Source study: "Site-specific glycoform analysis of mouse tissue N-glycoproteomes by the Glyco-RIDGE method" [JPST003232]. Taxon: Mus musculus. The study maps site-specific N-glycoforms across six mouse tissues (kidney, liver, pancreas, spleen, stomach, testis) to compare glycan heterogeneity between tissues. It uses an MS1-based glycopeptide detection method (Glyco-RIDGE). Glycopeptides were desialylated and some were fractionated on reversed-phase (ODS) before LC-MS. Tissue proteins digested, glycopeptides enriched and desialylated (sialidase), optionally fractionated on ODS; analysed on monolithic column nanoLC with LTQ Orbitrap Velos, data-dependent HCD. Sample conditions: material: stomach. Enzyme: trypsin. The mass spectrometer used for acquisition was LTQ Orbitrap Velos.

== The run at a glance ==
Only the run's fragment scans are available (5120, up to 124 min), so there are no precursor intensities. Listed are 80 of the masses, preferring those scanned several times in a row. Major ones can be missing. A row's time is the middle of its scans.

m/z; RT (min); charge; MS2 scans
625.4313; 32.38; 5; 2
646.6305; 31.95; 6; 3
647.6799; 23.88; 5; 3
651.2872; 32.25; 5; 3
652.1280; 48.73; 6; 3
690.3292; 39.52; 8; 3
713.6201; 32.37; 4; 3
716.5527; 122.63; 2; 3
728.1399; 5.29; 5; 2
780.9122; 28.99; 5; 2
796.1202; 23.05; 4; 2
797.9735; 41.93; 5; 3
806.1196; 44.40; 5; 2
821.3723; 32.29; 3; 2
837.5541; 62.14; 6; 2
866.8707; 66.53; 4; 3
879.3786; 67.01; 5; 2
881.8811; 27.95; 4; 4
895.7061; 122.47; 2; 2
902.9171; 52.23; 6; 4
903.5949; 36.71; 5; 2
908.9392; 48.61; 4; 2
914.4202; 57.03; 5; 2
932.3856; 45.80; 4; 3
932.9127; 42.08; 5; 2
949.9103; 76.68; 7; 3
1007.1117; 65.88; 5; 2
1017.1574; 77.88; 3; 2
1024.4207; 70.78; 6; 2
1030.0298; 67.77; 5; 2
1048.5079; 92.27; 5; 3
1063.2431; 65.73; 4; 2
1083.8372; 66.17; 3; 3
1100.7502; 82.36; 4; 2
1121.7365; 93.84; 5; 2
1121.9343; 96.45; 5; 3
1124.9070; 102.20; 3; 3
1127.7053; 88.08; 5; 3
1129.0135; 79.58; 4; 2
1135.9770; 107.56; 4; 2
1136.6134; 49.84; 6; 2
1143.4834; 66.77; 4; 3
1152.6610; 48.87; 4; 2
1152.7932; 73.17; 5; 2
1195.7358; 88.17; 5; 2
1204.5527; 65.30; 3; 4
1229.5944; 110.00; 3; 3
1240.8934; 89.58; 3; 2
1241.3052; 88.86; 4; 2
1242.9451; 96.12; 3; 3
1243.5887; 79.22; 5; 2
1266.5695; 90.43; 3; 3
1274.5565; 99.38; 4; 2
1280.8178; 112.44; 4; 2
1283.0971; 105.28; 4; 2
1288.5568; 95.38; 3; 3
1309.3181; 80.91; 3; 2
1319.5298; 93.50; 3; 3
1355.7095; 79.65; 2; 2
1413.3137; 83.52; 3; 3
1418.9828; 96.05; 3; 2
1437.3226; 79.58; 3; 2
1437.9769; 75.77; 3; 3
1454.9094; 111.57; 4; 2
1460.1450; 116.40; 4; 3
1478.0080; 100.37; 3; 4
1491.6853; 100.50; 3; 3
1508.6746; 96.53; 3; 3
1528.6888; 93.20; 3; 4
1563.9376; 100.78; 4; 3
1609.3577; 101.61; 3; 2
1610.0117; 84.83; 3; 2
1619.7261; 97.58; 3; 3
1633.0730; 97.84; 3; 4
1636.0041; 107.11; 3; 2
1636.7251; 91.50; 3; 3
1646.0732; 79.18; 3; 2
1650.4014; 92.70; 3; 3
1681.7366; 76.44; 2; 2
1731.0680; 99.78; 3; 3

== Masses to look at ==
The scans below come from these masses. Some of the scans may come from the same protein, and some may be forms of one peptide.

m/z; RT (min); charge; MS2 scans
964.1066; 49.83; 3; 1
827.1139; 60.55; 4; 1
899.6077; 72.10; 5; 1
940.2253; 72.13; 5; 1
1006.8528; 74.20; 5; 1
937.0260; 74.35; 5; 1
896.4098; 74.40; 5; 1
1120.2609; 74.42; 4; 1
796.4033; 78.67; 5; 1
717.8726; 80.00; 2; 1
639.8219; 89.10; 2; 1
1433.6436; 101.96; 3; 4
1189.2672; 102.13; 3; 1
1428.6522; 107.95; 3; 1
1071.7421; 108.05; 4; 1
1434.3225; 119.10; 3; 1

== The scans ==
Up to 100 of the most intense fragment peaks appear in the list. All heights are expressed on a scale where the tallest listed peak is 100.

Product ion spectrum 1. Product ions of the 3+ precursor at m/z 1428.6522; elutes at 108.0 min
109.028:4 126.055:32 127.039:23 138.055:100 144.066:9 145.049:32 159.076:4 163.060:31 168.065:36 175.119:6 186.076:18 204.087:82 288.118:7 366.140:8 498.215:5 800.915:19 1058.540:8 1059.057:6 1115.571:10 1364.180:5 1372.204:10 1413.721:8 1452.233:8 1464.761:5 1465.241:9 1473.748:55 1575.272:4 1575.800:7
What each peak is: 175.119: y1 +R; 498.215: y3 +YC(cam); 1115.571: y8; 800.915: y12^2; 1058.540: y17^2; 159.076: b2 +TG; 288.118: b3 +E; 138.055: ox HexNAc fragment; 144.066: ox HexNAc fragment; 168.065: ox HexNAc-2H2O; 186.076: ox HexNAc-H2O; 204.087: ox HexNAc; 366.140: ox HexHexNAc; 1372.204: Y0^2; 1473.748: Y1^2; 1575.272: Y2^2
Proposed peptide: TGEIN(HexNAc2Hex7)ITSIVDREVTPFFIIYC(cam)R
Estimated probability: 0.90

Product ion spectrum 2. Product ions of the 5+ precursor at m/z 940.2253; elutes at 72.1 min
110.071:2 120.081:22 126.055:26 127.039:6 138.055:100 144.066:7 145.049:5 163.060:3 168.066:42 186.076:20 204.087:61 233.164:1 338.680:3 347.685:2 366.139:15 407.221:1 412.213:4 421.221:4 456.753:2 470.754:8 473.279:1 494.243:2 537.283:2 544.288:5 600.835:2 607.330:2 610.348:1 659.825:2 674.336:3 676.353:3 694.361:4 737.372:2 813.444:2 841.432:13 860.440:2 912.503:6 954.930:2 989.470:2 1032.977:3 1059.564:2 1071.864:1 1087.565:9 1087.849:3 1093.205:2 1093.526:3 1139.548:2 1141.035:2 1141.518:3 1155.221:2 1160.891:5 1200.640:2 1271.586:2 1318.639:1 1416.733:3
What each peak is: 537.283: y4; 674.336: y5 +H; 860.440: y7 +SV; 989.470: y8 +E; 1318.639: y11 +SLE; 659.825: y11^2; 494.243: b4; 607.330: b5 +L; 694.361: b6 +S; 347.685: b6^2; 841.432: b7 +F; 421.221: b7^2; 470.754: b8^2 +V; 1087.565: b9 +F; 544.288: b9^2; 1200.640: b10 +L; 600.835: b10^2; 1416.733: b12 +TD; 737.372: b13^2 +G; 473.279: y4-CH4SO; 676.353: b6-H2O; 338.680: b6-H2O^2; 412.213: b7-H2O^2; 138.055: ox HexNAc fragment; 144.066: ox HexNAc fragment; 168.066: ox HexNAc-2H2O; 186.076: ox HexNAc-H2O; 204.087: ox HexNAc; 366.139: ox HexHexNAc; 1093.205: Y0^3; 1160.891: Y1^3; 110.071: immonium H; 120.081: immonium F
Proposed peptide: RHAELSFVFLTDGVTGN(HexNAc3Hex5)DSLEESVHSM(ox)RK
Estimated probability: 0.90

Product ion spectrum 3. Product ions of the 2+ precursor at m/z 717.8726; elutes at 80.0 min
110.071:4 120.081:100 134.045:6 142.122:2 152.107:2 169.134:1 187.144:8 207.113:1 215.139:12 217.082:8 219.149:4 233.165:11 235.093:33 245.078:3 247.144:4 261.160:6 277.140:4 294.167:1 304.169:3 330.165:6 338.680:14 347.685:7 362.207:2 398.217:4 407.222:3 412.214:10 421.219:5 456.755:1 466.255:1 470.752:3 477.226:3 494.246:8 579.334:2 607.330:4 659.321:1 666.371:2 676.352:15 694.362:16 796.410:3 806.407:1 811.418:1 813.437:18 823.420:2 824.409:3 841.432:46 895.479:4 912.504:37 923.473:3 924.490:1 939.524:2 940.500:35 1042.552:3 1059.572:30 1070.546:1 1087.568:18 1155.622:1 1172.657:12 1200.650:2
What each peak is: 134.045: y1 +D; 235.093: y2 +T; 1070.546: y9; 294.167: b2 +RH; 494.246: b4 +AE; 607.330: b5 +L; 694.362: b6 +S; 347.685: b6^2; 841.432: b7 +F; 421.219: b7^2; 940.500: b8 +V; 470.752: b8^2; 1087.568: b9 +F; 1200.650: b10 +L; 217.082: y2-H2O; 330.165: y3-H2O; 277.140: b2-NH3; 676.352: b6-H2O; 338.680: b6-H2O^2; 823.420: b7-H2O; 824.409: b7-NH3; 412.214: b7-H2O^2; 923.473: b8-NH3; 466.255: a4; 579.334: a5; 666.371: a6; 813.437: a7; 912.504: a8; 1059.572: a9; 1172.657: a10; 187.144: int(LT-CO); 215.139: int(LT); 219.149: int(FV-CO); 233.165: int(FL-CO); 247.144: int(FV); 261.160: int(FL); 362.207: int(FLT); 110.071: immonium H; 120.081: immonium F
Proposed peptide: RHAELSFVFLTD
Estimated probability: 0.99

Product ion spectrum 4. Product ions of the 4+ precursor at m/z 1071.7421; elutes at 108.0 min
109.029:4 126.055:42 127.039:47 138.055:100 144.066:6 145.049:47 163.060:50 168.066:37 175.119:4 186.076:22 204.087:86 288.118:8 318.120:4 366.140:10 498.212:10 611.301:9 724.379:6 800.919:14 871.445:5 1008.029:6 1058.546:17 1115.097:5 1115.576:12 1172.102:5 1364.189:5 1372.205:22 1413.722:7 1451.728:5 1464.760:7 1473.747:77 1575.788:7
What each peak is: 175.119: y1 +R; 498.212: y3 +YC(cam); 611.301: y4 +I; 724.379: y5 +I; 871.445: y6 +F; 1115.576: y8 +PF; 800.919: y12^2; 1008.029: y16^2; 1058.546: y17^2 +T; 1115.097: y18^2 +I; 1172.102: y19^2 +N; 288.118: b3 +TGE; 318.120: y2-NH3; 138.055: ox HexNAc fragment; 144.066: ox HexNAc fragment; 168.066: ox HexNAc-2H2O; 186.076: ox HexNAc-H2O; 204.087: ox HexNAc; 366.140: ox HexHexNAc; 1372.205: Y0^2; 1473.747: Y1^2
Proposed peptide: TGEIN(HexNAc2Hex7)ITSIVDREVTPFFIIYC(cam)R
Estimated probability: 0.90

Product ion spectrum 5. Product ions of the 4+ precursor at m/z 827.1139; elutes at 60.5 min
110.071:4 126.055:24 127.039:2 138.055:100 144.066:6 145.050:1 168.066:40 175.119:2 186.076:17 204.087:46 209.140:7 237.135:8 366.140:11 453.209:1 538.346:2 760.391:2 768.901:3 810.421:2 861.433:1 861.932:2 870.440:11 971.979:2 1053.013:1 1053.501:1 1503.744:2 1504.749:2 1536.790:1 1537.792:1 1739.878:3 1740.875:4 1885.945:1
What each peak is: 175.119: y1 +R; 538.346: y4 +HLL; 237.135: b2 +HV; 453.209: b4 +TD; 209.140: a2; 138.055: ox HexNAc fragment; 144.066: ox HexNAc fragment; 168.066: ox HexNAc-2H2O; 186.076: ox HexNAc-H2O; 204.087: ox HexNAc; 366.140: ox HexHexNAc; 768.901: Y0^2; 870.440: Y1^2; 971.979: Y2^2; 1053.013: Y3^2; 1536.790: Y0; 1739.878: Y1; 1885.945: Y1+Fuc; 110.071: immonium H; 1537.792: Y0 13C; 1740.875: Y1 13C
Proposed peptide: HVTDMN(HexNAc4Hex5Fuc1)STIHLLR
Estimated probability: 0.90

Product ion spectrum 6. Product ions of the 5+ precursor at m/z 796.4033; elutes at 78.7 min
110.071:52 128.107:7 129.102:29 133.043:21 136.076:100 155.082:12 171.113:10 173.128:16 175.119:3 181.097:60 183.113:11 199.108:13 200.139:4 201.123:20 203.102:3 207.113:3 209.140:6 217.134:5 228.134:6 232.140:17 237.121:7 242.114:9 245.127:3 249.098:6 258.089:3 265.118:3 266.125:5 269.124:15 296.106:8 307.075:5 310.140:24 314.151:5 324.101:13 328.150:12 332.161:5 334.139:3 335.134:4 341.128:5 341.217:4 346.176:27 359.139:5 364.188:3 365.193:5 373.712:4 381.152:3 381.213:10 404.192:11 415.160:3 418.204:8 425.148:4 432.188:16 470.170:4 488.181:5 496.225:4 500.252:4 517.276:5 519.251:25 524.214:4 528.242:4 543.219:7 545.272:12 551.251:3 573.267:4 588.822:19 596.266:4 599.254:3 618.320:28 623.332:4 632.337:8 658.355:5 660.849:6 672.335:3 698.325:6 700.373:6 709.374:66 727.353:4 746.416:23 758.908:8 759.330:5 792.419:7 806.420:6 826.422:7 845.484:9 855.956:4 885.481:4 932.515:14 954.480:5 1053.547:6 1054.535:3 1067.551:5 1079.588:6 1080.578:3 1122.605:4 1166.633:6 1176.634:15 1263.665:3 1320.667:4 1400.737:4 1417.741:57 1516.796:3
What each peak is: 175.119: y1 +R; 232.140: y2 +G; 181.097: y3^2 +E; 418.204: y4 +G; 519.251: y5 +T; 618.320: y6 +V; 746.416: y7 +K; 373.712: y7^2; 845.484: y8 +V; 932.515: y9 +S; 1079.588: y10 +F; 1176.634: y11 +P; 588.822: y11^2; 1263.665: y12 +S; 632.337: y12^2; 660.849: y13^2 +G; 1417.741: y14 +P; 709.374: y14^2; 758.908: y15^2 +V; 201.123: b2 +VT; 364.188: b3 +Y; 524.214: b4 +C(cam); 623.332: y12-H2O^2; 700.373: y14-H2O^2; 183.113: b2-H2O; 346.176: b3-H2O; 173.128: a2; 496.225: a4; 155.082: int(PG); 171.113: int(PT-CO); 199.108: int(PT); 200.139: int(IN-CO); 217.134: int(PF-CO); 228.134: int(IN); 237.121: int(TY-CO); 242.114: int(PGS); 245.127: int(PF); 258.089: int(C(cam)P); 265.118: int(TY); 266.125: int(QH); 269.124: int(PGN); 296.106: int(YC(cam)-CO); 310.140: int(PTE-H2O); 314.151: int(SPF-H2O); 324.101: int(YC(cam)); 328.150: int(PTE); 332.161: int(SPF); 334.139: int(FAD); 335.134: int(GNY); 341.128: int(C(cam)PT-H2O); 341.217: int(IIN); 359.139: int(C(cam)PT); 365.193: int(QHV); 381.152: int(DQH); 425.148: int(TYC(cam)); 432.188: int(PGNY); 488.181: int(C(cam)PTE); 545.272: int(PGNYI); 573.267: int(PGSPFS); 596.266: int(PTEPGN); 658.355: int(PGNYII); 110.071: immonium H; 133.043: immonium C(cam); 136.076: immonium Y
Proposed peptide: VTYC(cam)PTEPGNYIINIKFADQHVPGSPFSVKVTGEGR
Estimated probability: 0.99

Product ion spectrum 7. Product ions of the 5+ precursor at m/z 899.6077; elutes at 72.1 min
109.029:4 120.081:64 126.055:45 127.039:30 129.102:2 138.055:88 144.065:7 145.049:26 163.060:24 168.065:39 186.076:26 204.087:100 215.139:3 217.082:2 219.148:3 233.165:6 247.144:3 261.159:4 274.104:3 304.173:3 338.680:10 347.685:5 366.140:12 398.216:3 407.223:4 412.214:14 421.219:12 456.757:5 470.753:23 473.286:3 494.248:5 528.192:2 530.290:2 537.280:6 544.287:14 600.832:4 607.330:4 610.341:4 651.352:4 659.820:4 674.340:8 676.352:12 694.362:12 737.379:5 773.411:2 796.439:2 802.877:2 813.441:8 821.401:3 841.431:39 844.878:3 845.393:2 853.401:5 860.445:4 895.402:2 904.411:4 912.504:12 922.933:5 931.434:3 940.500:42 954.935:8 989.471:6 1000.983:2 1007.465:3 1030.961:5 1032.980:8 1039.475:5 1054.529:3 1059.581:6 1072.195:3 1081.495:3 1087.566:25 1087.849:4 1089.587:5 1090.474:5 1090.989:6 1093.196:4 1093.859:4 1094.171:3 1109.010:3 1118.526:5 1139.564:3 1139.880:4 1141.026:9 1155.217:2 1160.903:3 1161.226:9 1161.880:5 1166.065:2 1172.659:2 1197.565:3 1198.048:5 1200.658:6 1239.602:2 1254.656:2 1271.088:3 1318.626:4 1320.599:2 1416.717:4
What each peak is: 537.280: y4; 674.340: y5 +H; 773.411: y6 +V; 860.445: y7 +S; 989.471: y8 +E; 1118.526: y9 +E; 1318.626: y11 +SL; 659.820: y11^2; 802.877: y14^2 +GND; 853.401: y15^2 +T; 931.434: y17^2 +GV; 1039.475: y19^2 +TD; 494.248: b4; 607.330: b5 +L; 304.173: b5^2; 694.362: b6 +S; 347.685: b6^2; 841.431: b7 +F; 421.219: b7^2; 940.500: b8 +V; 470.753: b8^2; 1087.566: b9 +F; 544.287: b9^2; 1200.658: b10 +L; 600.832: b10^2; 651.352: b11^2 +T; 1416.717: b12 +D; 737.379: b13^2 +G; 129.102: y1-H2O; 473.286: y4-CH4SO; 610.341: y5-CH4SO; 796.439: y7-CH4SO; 1054.529: y9-CH4SO; 844.878: y15-NH3^2; 922.933: y17-NH3^2; 1030.961: y19-NH3^2; 676.352: b6-H2O; 338.680: b6-H2O^2; 412.214: b7-H2O^2; 813.441: a7; 912.504: a8; 1172.659: a10; 138.055: ox HexNAc fragment; 144.065: ox HexNAc fragment; 168.065: ox HexNAc-2H2O; 186.076: ox HexNAc-H2O; 204.087: ox HexNAc; 366.140: ox HexHexNAc; 528.192: ox Hex2HexNAc; 1093.196: Y0^3; 1160.903: Y1^3; 215.139: int(LT); 217.082: int(TD); 219.148: int(FV-CO); 233.165: int(FL-CO); 247.144: int(FV); 261.159: int(FL); 274.104: int(TDG); 120.081: immonium F
Proposed peptide: RHAELSFVFLTDGVTGN(HexNAc2Hex5)DSLEESVHSM(ox)RK
Estimated probability: 0.90

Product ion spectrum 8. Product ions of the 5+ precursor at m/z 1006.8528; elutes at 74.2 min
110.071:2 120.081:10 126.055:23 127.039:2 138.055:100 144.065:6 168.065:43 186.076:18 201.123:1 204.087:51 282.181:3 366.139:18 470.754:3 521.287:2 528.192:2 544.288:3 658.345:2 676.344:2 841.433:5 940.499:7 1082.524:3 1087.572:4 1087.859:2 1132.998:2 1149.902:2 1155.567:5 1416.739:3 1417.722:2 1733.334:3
What each peak is: none
Proposed peptide: no confident match

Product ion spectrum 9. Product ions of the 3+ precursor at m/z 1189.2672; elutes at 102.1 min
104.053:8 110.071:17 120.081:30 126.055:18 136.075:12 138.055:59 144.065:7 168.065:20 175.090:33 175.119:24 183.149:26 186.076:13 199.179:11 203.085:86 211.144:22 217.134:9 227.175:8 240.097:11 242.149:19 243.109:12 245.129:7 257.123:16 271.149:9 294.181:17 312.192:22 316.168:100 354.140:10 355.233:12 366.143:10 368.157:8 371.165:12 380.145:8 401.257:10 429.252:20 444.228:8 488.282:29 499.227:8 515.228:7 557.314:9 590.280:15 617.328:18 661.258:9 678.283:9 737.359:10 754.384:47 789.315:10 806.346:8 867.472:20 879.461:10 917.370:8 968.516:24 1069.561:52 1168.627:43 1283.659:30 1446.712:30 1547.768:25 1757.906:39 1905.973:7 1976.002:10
What each peak is: 175.119: y1 +R; 488.282: y4 +ALE; 617.328: y5 +E; 754.384: y6 +H; 867.472: y7 +I; 968.516: y8 +T; 1069.561: y9 +T; 1168.627: y10 +V; 1283.659: y11 +N(deam); 1446.712: y12 +Y; 1547.768: y13 +T; 1757.906: y15 +PL; 879.461: y15^2; 1976.002: y17 +AF; 203.085: b2 +MA; 316.168: b3 +L; 429.252: b4 +L; 557.314: b5 +Q; 737.359: y6-NH3; 175.090: a2; 401.257: a4; 183.149: int(PL-CO); 199.179: int(LL-CO); 211.144: int(PL); 217.134: int(FP-CO); 227.175: int(LL); 242.149: int(LQ); 243.109: int(QN); 245.129: int(FP); 257.123: int(QQ); 294.181: int(PLT-H2O); 312.192: int(PLT); 355.233: int(LLQ); 371.165: int(QNQ); 380.145: int(TYN(deam)); 499.227: int(QNQQ); 590.280: int(PLTYN(deam)); 104.053: immonium M; 110.071: immonium H; 120.081: immonium F; 136.075: immonium Y
Proposed peptide: MALLQYGSQNQQQVAFPLTYN(deam)VTTIHEALER selected as M+1
Estimated probability: 0.90

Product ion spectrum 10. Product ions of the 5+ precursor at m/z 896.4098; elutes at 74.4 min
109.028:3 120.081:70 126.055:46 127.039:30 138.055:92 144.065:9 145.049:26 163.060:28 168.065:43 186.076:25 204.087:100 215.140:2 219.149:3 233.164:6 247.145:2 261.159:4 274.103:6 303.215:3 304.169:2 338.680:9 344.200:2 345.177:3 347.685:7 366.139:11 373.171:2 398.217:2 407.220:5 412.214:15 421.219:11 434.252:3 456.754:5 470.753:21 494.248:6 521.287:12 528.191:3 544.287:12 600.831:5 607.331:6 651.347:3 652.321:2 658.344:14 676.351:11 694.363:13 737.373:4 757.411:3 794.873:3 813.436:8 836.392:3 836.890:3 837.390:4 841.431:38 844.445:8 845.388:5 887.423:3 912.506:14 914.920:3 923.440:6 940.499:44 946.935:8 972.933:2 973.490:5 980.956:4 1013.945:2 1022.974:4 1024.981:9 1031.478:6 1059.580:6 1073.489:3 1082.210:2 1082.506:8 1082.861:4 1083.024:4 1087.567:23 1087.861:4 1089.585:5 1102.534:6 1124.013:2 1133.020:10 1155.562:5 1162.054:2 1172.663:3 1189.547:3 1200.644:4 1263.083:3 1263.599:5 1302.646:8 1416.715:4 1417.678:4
What each peak is: 303.215: y2 +RK; 434.252: y3 +M; 521.287: y4 +S; 658.344: y5 +H; 757.411: y6 +V; 844.445: y7 +S; 973.490: y8 +E; 1102.534: y9 +E; 1302.646: y11 +SL; 1417.678: y12 +D; 794.873: y14^2 +GN; 845.388: y15^2 +T; 923.440: y17^2 +GV; 980.956: y18^2 +D; 1031.478: y19^2 +T; 494.248: b4; 607.331: b5 +L; 304.169: b5^2; 694.363: b6 +S; 347.685: b6^2; 841.431: b7 +F; 421.219: b7^2; 940.499: b8 +V; 470.753: b8^2; 1087.567: b9 +F; 544.287: b9^2; 1200.644: b10 +L; 600.831: b10^2; 651.347: b11^2 +T; 1416.715: b12 +D; 737.373: b13^2 +G; 836.392: y15-H2O^2; 836.890: y15-NH3^2; 914.920: y17-NH3^2; 1022.974: y19-NH3^2; 676.351: b6-H2O; 338.680: b6-H2O^2; 412.214: b7-H2O^2; 813.436: a7; 912.506: a8; 1059.580: a9; 1172.663: a10; 138.055: ox HexNAc fragment; 144.065: ox HexNAc fragment; 168.065: ox HexNAc-2H2O; 186.076: ox HexNAc-H2O; 204.087: ox HexNAc; 366.139: ox HexHexNAc; 528.191: ox Hex2HexNAc; 1087.861: Y0^3; 1155.562: Y1^3; 215.140: int(LT); 219.149: int(FV-CO); 233.164: int(FL-CO); 247.145: int(FV); 261.159: int(FL); 274.103: int(TDG); 373.171: int(TDGV); 120.081: immonium F; 837.390: y15-NH3^2 13C
Proposed peptide: RHAELSFVFLTDGVTGN(HexNAc2Hex5)DSLEESVHSMRK
Estimated probability: 0.90

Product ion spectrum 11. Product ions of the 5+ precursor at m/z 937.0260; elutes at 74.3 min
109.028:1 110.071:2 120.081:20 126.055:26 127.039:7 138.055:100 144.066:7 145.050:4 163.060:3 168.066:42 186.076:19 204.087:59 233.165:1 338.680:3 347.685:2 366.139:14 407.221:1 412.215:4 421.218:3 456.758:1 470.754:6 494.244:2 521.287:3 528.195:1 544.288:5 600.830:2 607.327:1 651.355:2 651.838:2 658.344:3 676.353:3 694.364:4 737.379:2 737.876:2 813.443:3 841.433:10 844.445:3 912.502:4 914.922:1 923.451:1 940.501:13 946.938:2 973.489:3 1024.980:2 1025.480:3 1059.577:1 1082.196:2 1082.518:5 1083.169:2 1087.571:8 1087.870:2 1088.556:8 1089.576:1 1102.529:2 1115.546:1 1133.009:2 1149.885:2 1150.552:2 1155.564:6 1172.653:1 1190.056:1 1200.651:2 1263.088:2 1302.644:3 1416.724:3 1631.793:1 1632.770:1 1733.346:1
What each peak is: 521.287: y4; 658.344: y5 +H; 844.445: y7 +SV; 973.489: y8 +E; 1102.529: y9 +E; 1302.644: y11 +SL; 923.451: y17^2; 494.244: b4; 607.327: b5 +L; 694.364: b6 +S; 347.685: b6^2; 841.433: b7 +F; 421.218: b7^2; 940.501: b8 +V; 470.754: b8^2; 1087.571: b9 +F; 544.288: b9^2; 1200.651: b10 +L; 600.830: b10^2; 651.355: b11^2 +T; 1416.724: b12 +D; 737.379: b13^2 +G; 914.922: y17-NH3^2; 676.353: b6-H2O; 338.680: b6-H2O^2; 412.215: b7-H2O^2; 813.443: a7; 912.502: a8; 1059.577: a9; 1172.653: a10; 138.055: ox HexNAc fragment; 144.066: ox HexNAc fragment; 168.066: ox HexNAc-2H2O; 186.076: ox HexNAc-H2O; 204.087: ox HexNAc; 366.139: ox HexHexNAc; 528.195: ox Hex2HexNAc; 1087.870: Y0^3; 1155.564: Y1^3; 110.071: immonium H; 120.081: immonium F; 737.876: b13^2 13C
Proposed peptide: RHAELSFVFLTDGVTGN(HexNAc3Hex5)DSLEESVHSMRK
Estimated probability: 0.90

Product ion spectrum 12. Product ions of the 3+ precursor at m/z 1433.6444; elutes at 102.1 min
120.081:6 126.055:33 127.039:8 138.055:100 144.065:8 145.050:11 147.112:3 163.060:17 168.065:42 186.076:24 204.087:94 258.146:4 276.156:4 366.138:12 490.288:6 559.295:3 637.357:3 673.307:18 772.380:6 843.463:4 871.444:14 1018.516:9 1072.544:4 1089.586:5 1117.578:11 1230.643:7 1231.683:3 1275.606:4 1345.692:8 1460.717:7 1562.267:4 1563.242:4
What each peak is: 147.112: y1 +K; 276.156: y2 +E; 490.288: y4 +TL; 637.357: y5 +F; 1072.544: y9; 673.307: b6; 772.380: b7 +V; 871.444: b8 +V; 1018.516: b9 +F; 1117.578: b10 +V; 559.295: b10^2; 1345.692: b12 +ID; 258.146: y2-H2O; 1089.586: a10; 138.055: ox HexNAc fragment; 144.065: ox HexNAc fragment; 168.065: ox HexNAc-2H2O; 186.076: ox HexNAc-H2O; 204.087: ox HexNAc; 366.138: ox HexHexNAc; 1460.717: Y0^2; 1562.267: Y1^2; 120.081: immonium F
Proposed peptide: RC(cam)GALDVVFVIDSSESIGYTN(HexNAc2Hex6)FTLEK
Estimated probability: 0.90

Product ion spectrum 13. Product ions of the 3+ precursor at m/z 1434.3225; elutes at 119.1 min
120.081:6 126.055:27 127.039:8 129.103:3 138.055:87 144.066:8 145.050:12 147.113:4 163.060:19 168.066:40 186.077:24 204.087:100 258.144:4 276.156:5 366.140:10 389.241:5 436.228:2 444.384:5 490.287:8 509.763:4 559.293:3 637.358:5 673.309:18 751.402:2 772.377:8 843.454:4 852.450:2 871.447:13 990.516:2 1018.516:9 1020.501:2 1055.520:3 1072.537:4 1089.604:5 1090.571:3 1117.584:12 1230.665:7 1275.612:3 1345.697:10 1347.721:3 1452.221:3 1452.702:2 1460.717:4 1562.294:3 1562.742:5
What each peak is: none
Proposed peptide: no peptide assigned

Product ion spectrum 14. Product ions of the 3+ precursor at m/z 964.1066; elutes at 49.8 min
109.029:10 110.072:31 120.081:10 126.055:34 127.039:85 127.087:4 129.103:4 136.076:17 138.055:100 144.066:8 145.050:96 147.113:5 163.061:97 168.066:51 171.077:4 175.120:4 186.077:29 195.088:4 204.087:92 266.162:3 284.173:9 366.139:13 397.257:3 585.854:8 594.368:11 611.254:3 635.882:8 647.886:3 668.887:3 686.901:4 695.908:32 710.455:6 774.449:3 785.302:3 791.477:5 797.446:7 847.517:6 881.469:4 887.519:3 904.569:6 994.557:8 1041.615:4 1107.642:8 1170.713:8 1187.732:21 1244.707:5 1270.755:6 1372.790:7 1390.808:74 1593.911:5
What each peak is: 147.113: y1 +K; 284.173: y2 +H; 397.257: y3 +L; 710.455: y6 +SLL; 847.517: y7 +H; 791.477: b7; 904.569: b8 +L; 1041.615: b9 +H; 129.103: y1-H2O; 266.162: y2-H2O; 774.449: b7-NH3; 138.055: ox HexNAc fragment; 144.066: ox HexNAc fragment; 168.066: ox HexNAc-2H2O; 186.077: ox HexNAc-H2O; 204.087: ox HexNAc; 366.139: ox HexHexNAc; 594.368: Y0^2; 695.908: Y1^2; 797.446: Y2^2; 1187.732: Y0; 1390.808: Y1; 1593.911: Y2; 110.072: immonium H
Proposed peptide: LLN(HexNAc2Hex8)HSLLLHK
Estimated probability: 0.90

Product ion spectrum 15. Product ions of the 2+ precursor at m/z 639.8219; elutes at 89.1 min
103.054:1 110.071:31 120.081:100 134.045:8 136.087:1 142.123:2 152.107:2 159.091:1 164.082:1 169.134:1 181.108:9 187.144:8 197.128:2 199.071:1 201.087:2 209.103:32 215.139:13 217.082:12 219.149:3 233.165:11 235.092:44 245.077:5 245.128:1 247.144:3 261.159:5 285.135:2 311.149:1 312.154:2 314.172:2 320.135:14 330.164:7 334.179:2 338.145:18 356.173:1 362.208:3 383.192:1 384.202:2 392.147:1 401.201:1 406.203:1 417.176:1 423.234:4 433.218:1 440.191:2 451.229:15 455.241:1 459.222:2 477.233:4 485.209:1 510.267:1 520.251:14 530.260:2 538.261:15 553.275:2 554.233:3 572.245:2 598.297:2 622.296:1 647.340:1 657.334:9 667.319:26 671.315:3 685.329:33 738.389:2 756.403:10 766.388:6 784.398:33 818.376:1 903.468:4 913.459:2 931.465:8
Against scan 3, the neutral mass is about 156.10 Da lighter. Shared peaks include that scan's y1 and y2. Shifted by that mass: that scan's b4 to 338.145 (b3 here), b5 to 451.229 (b4 here), b6 to 538.261 (b5 here), b7 to 685.329 (b6 here), b8 to 784.398 (b7 here).
What each peak is: 134.045: y1 +D; 235.092: y2 +T; 209.103: b2 +HA; 338.145: b3 +E; 451.229: b4 +L; 538.261: b5 +S; 685.329: b6 +F; 784.398: b7 +V; 931.465: b8 +F; 217.082: y2-H2O; 330.164: y3-H2O; 477.233: y4-H2O; 320.135: b3-H2O; 433.218: b4-H2O; 520.251: b5-H2O; 667.319: b6-H2O; 766.388: b7-H2O; 913.459: b8-H2O; 181.108: a2; 423.234: a4; 510.267: a5; 657.334: a6; 756.403: a7; 903.468: a8; 187.144: int(LT-CO); 197.128: int(LT-H2O); 201.087: int(AE); 215.139: int(LT); 219.149: int(FV-CO); 233.165: int(FL-CO); 247.144: int(FV); 261.159: int(FL); 314.172: int(AEL); 334.179: int(SFV); 362.208: int(FLT); 401.201: int(AELS); 110.071: immonium H; 120.081: immonium F
Proposed peptide: HAELSFVFLTD
Estimated probability: 0.99

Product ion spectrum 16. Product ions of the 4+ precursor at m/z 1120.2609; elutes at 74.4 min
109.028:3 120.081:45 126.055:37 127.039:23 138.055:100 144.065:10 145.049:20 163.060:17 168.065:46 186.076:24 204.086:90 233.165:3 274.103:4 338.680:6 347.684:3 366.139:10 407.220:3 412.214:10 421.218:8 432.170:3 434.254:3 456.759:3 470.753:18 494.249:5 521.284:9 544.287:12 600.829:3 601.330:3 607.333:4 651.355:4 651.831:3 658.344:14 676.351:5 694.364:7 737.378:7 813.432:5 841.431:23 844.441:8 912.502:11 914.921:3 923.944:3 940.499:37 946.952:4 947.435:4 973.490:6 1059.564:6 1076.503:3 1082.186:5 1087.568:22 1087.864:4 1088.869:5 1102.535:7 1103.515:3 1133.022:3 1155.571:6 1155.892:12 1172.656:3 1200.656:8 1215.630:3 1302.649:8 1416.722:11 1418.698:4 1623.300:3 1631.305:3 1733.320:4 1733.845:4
What each peak is: 434.254: y3 +MRK; 521.284: y4 +S; 658.344: y5 +H; 844.441: y7 +SV; 973.490: y8 +E; 1102.535: y9 +E; 1215.630: y10 +L; 1302.649: y11 +S; 651.831: y11^2; 494.249: b4; 607.333: b5 +L; 694.364: b6 +S; 347.684: b6^2; 841.431: b7 +F; 421.218: b7^2; 940.499: b8 +V; 470.753: b8^2; 1087.568: b9 +F; 544.287: b9^2; 1200.656: b10 +L; 600.829: b10^2; 651.355: b11^2 +T; 1416.722: b12 +D; 737.378: b13^2 +G; 914.921: y17-NH3^2; 676.351: b6-H2O; 338.680: b6-H2O^2; 412.214: b7-H2O^2; 813.432: a7; 912.502: a8; 1172.656: a10; 138.055: ox HexNAc fragment; 144.065: ox HexNAc fragment; 168.065: ox HexNAc-2H2O; 186.076: ox HexNAc-H2O; 204.086: ox HexNAc; 366.139: ox HexHexNAc; 1087.864: Y0^3; 1155.571: Y1^3; 1631.305: Y0^2; 274.103: int(TDG); 120.081: immonium F; 601.330: b10^2 13C
Proposed peptide: RHAELSFVFLTDGVTGN(HexNAc2Hex5)DSLEESVHSMRK
Estimated probability: 0.90

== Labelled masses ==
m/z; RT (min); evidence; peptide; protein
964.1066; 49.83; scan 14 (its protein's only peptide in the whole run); LLN(HexNAc2Hex8)HSLLLHK; F5 (rests on one peptide)
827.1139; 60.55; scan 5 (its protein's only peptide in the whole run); HVTDMN(HexNAc4Hex5Fuc1)STIHLLR; Lama4 (rests on one peptide)
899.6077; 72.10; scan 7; RHAELSFVFLTDGVTGN(HexNAc2Hex5)DSLEESVHSM(ox)RK; Col6a2
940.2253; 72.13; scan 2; RHAELSFVFLTDGVTGN(HexNAc3Hex5)DSLEESVHSM(ox)RK; Col6a2
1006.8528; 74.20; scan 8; unlabelled; -
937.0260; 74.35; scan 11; RHAELSFVFLTDGVTGN(HexNAc3Hex5)DSLEESVHSMRK; Col6a2
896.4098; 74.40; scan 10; RHAELSFVFLTDGVTGN(HexNAc2Hex5)DSLEESVHSMRK; Col6a2
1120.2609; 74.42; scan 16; RHAELSFVFLTDGVTGN(HexNAc2Hex5)DSLEESVHSMRK; Col6a2
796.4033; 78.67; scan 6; VTYC(cam)PTEPGNYIINIKFADQHVPGSPFSVKVTGEGR; Flna
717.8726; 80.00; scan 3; RHAELSFVFLTD; Col6a2
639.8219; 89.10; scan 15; HAELSFVFLTD; Col6a2
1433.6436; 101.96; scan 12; RC(cam)GALDVVFVIDSSESIGYTN(HexNAc2Hex6)FTLEK; Col6a2
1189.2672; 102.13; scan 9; MALLQYGSQNQQQVAFPLTYN(deam)VTTIHEALER selected as M+1; Col6a2
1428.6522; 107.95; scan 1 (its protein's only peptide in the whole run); TGEIN(HexNAc2Hex7)ITSIVDREVTPFFIIYC(cam)R; Dsg1a (or a close relative) (rests on one peptide)
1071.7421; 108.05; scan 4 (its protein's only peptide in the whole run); TGEIN(HexNAc2Hex7)ITSIVDREVTPFFIIYC(cam)R; Dsg1a (or a close relative) (rests on one peptide)
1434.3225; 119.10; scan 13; unlabelled; -

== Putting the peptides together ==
- Scans 2, 3, 7, 9, 10, 11, 12, 15 and 16: 5 peptides of Collagen alpha-2(VI) chain (Col6a2, Q02788). These scans cover residues 625-650, 892-922 and 953-981 of its 1034 residues.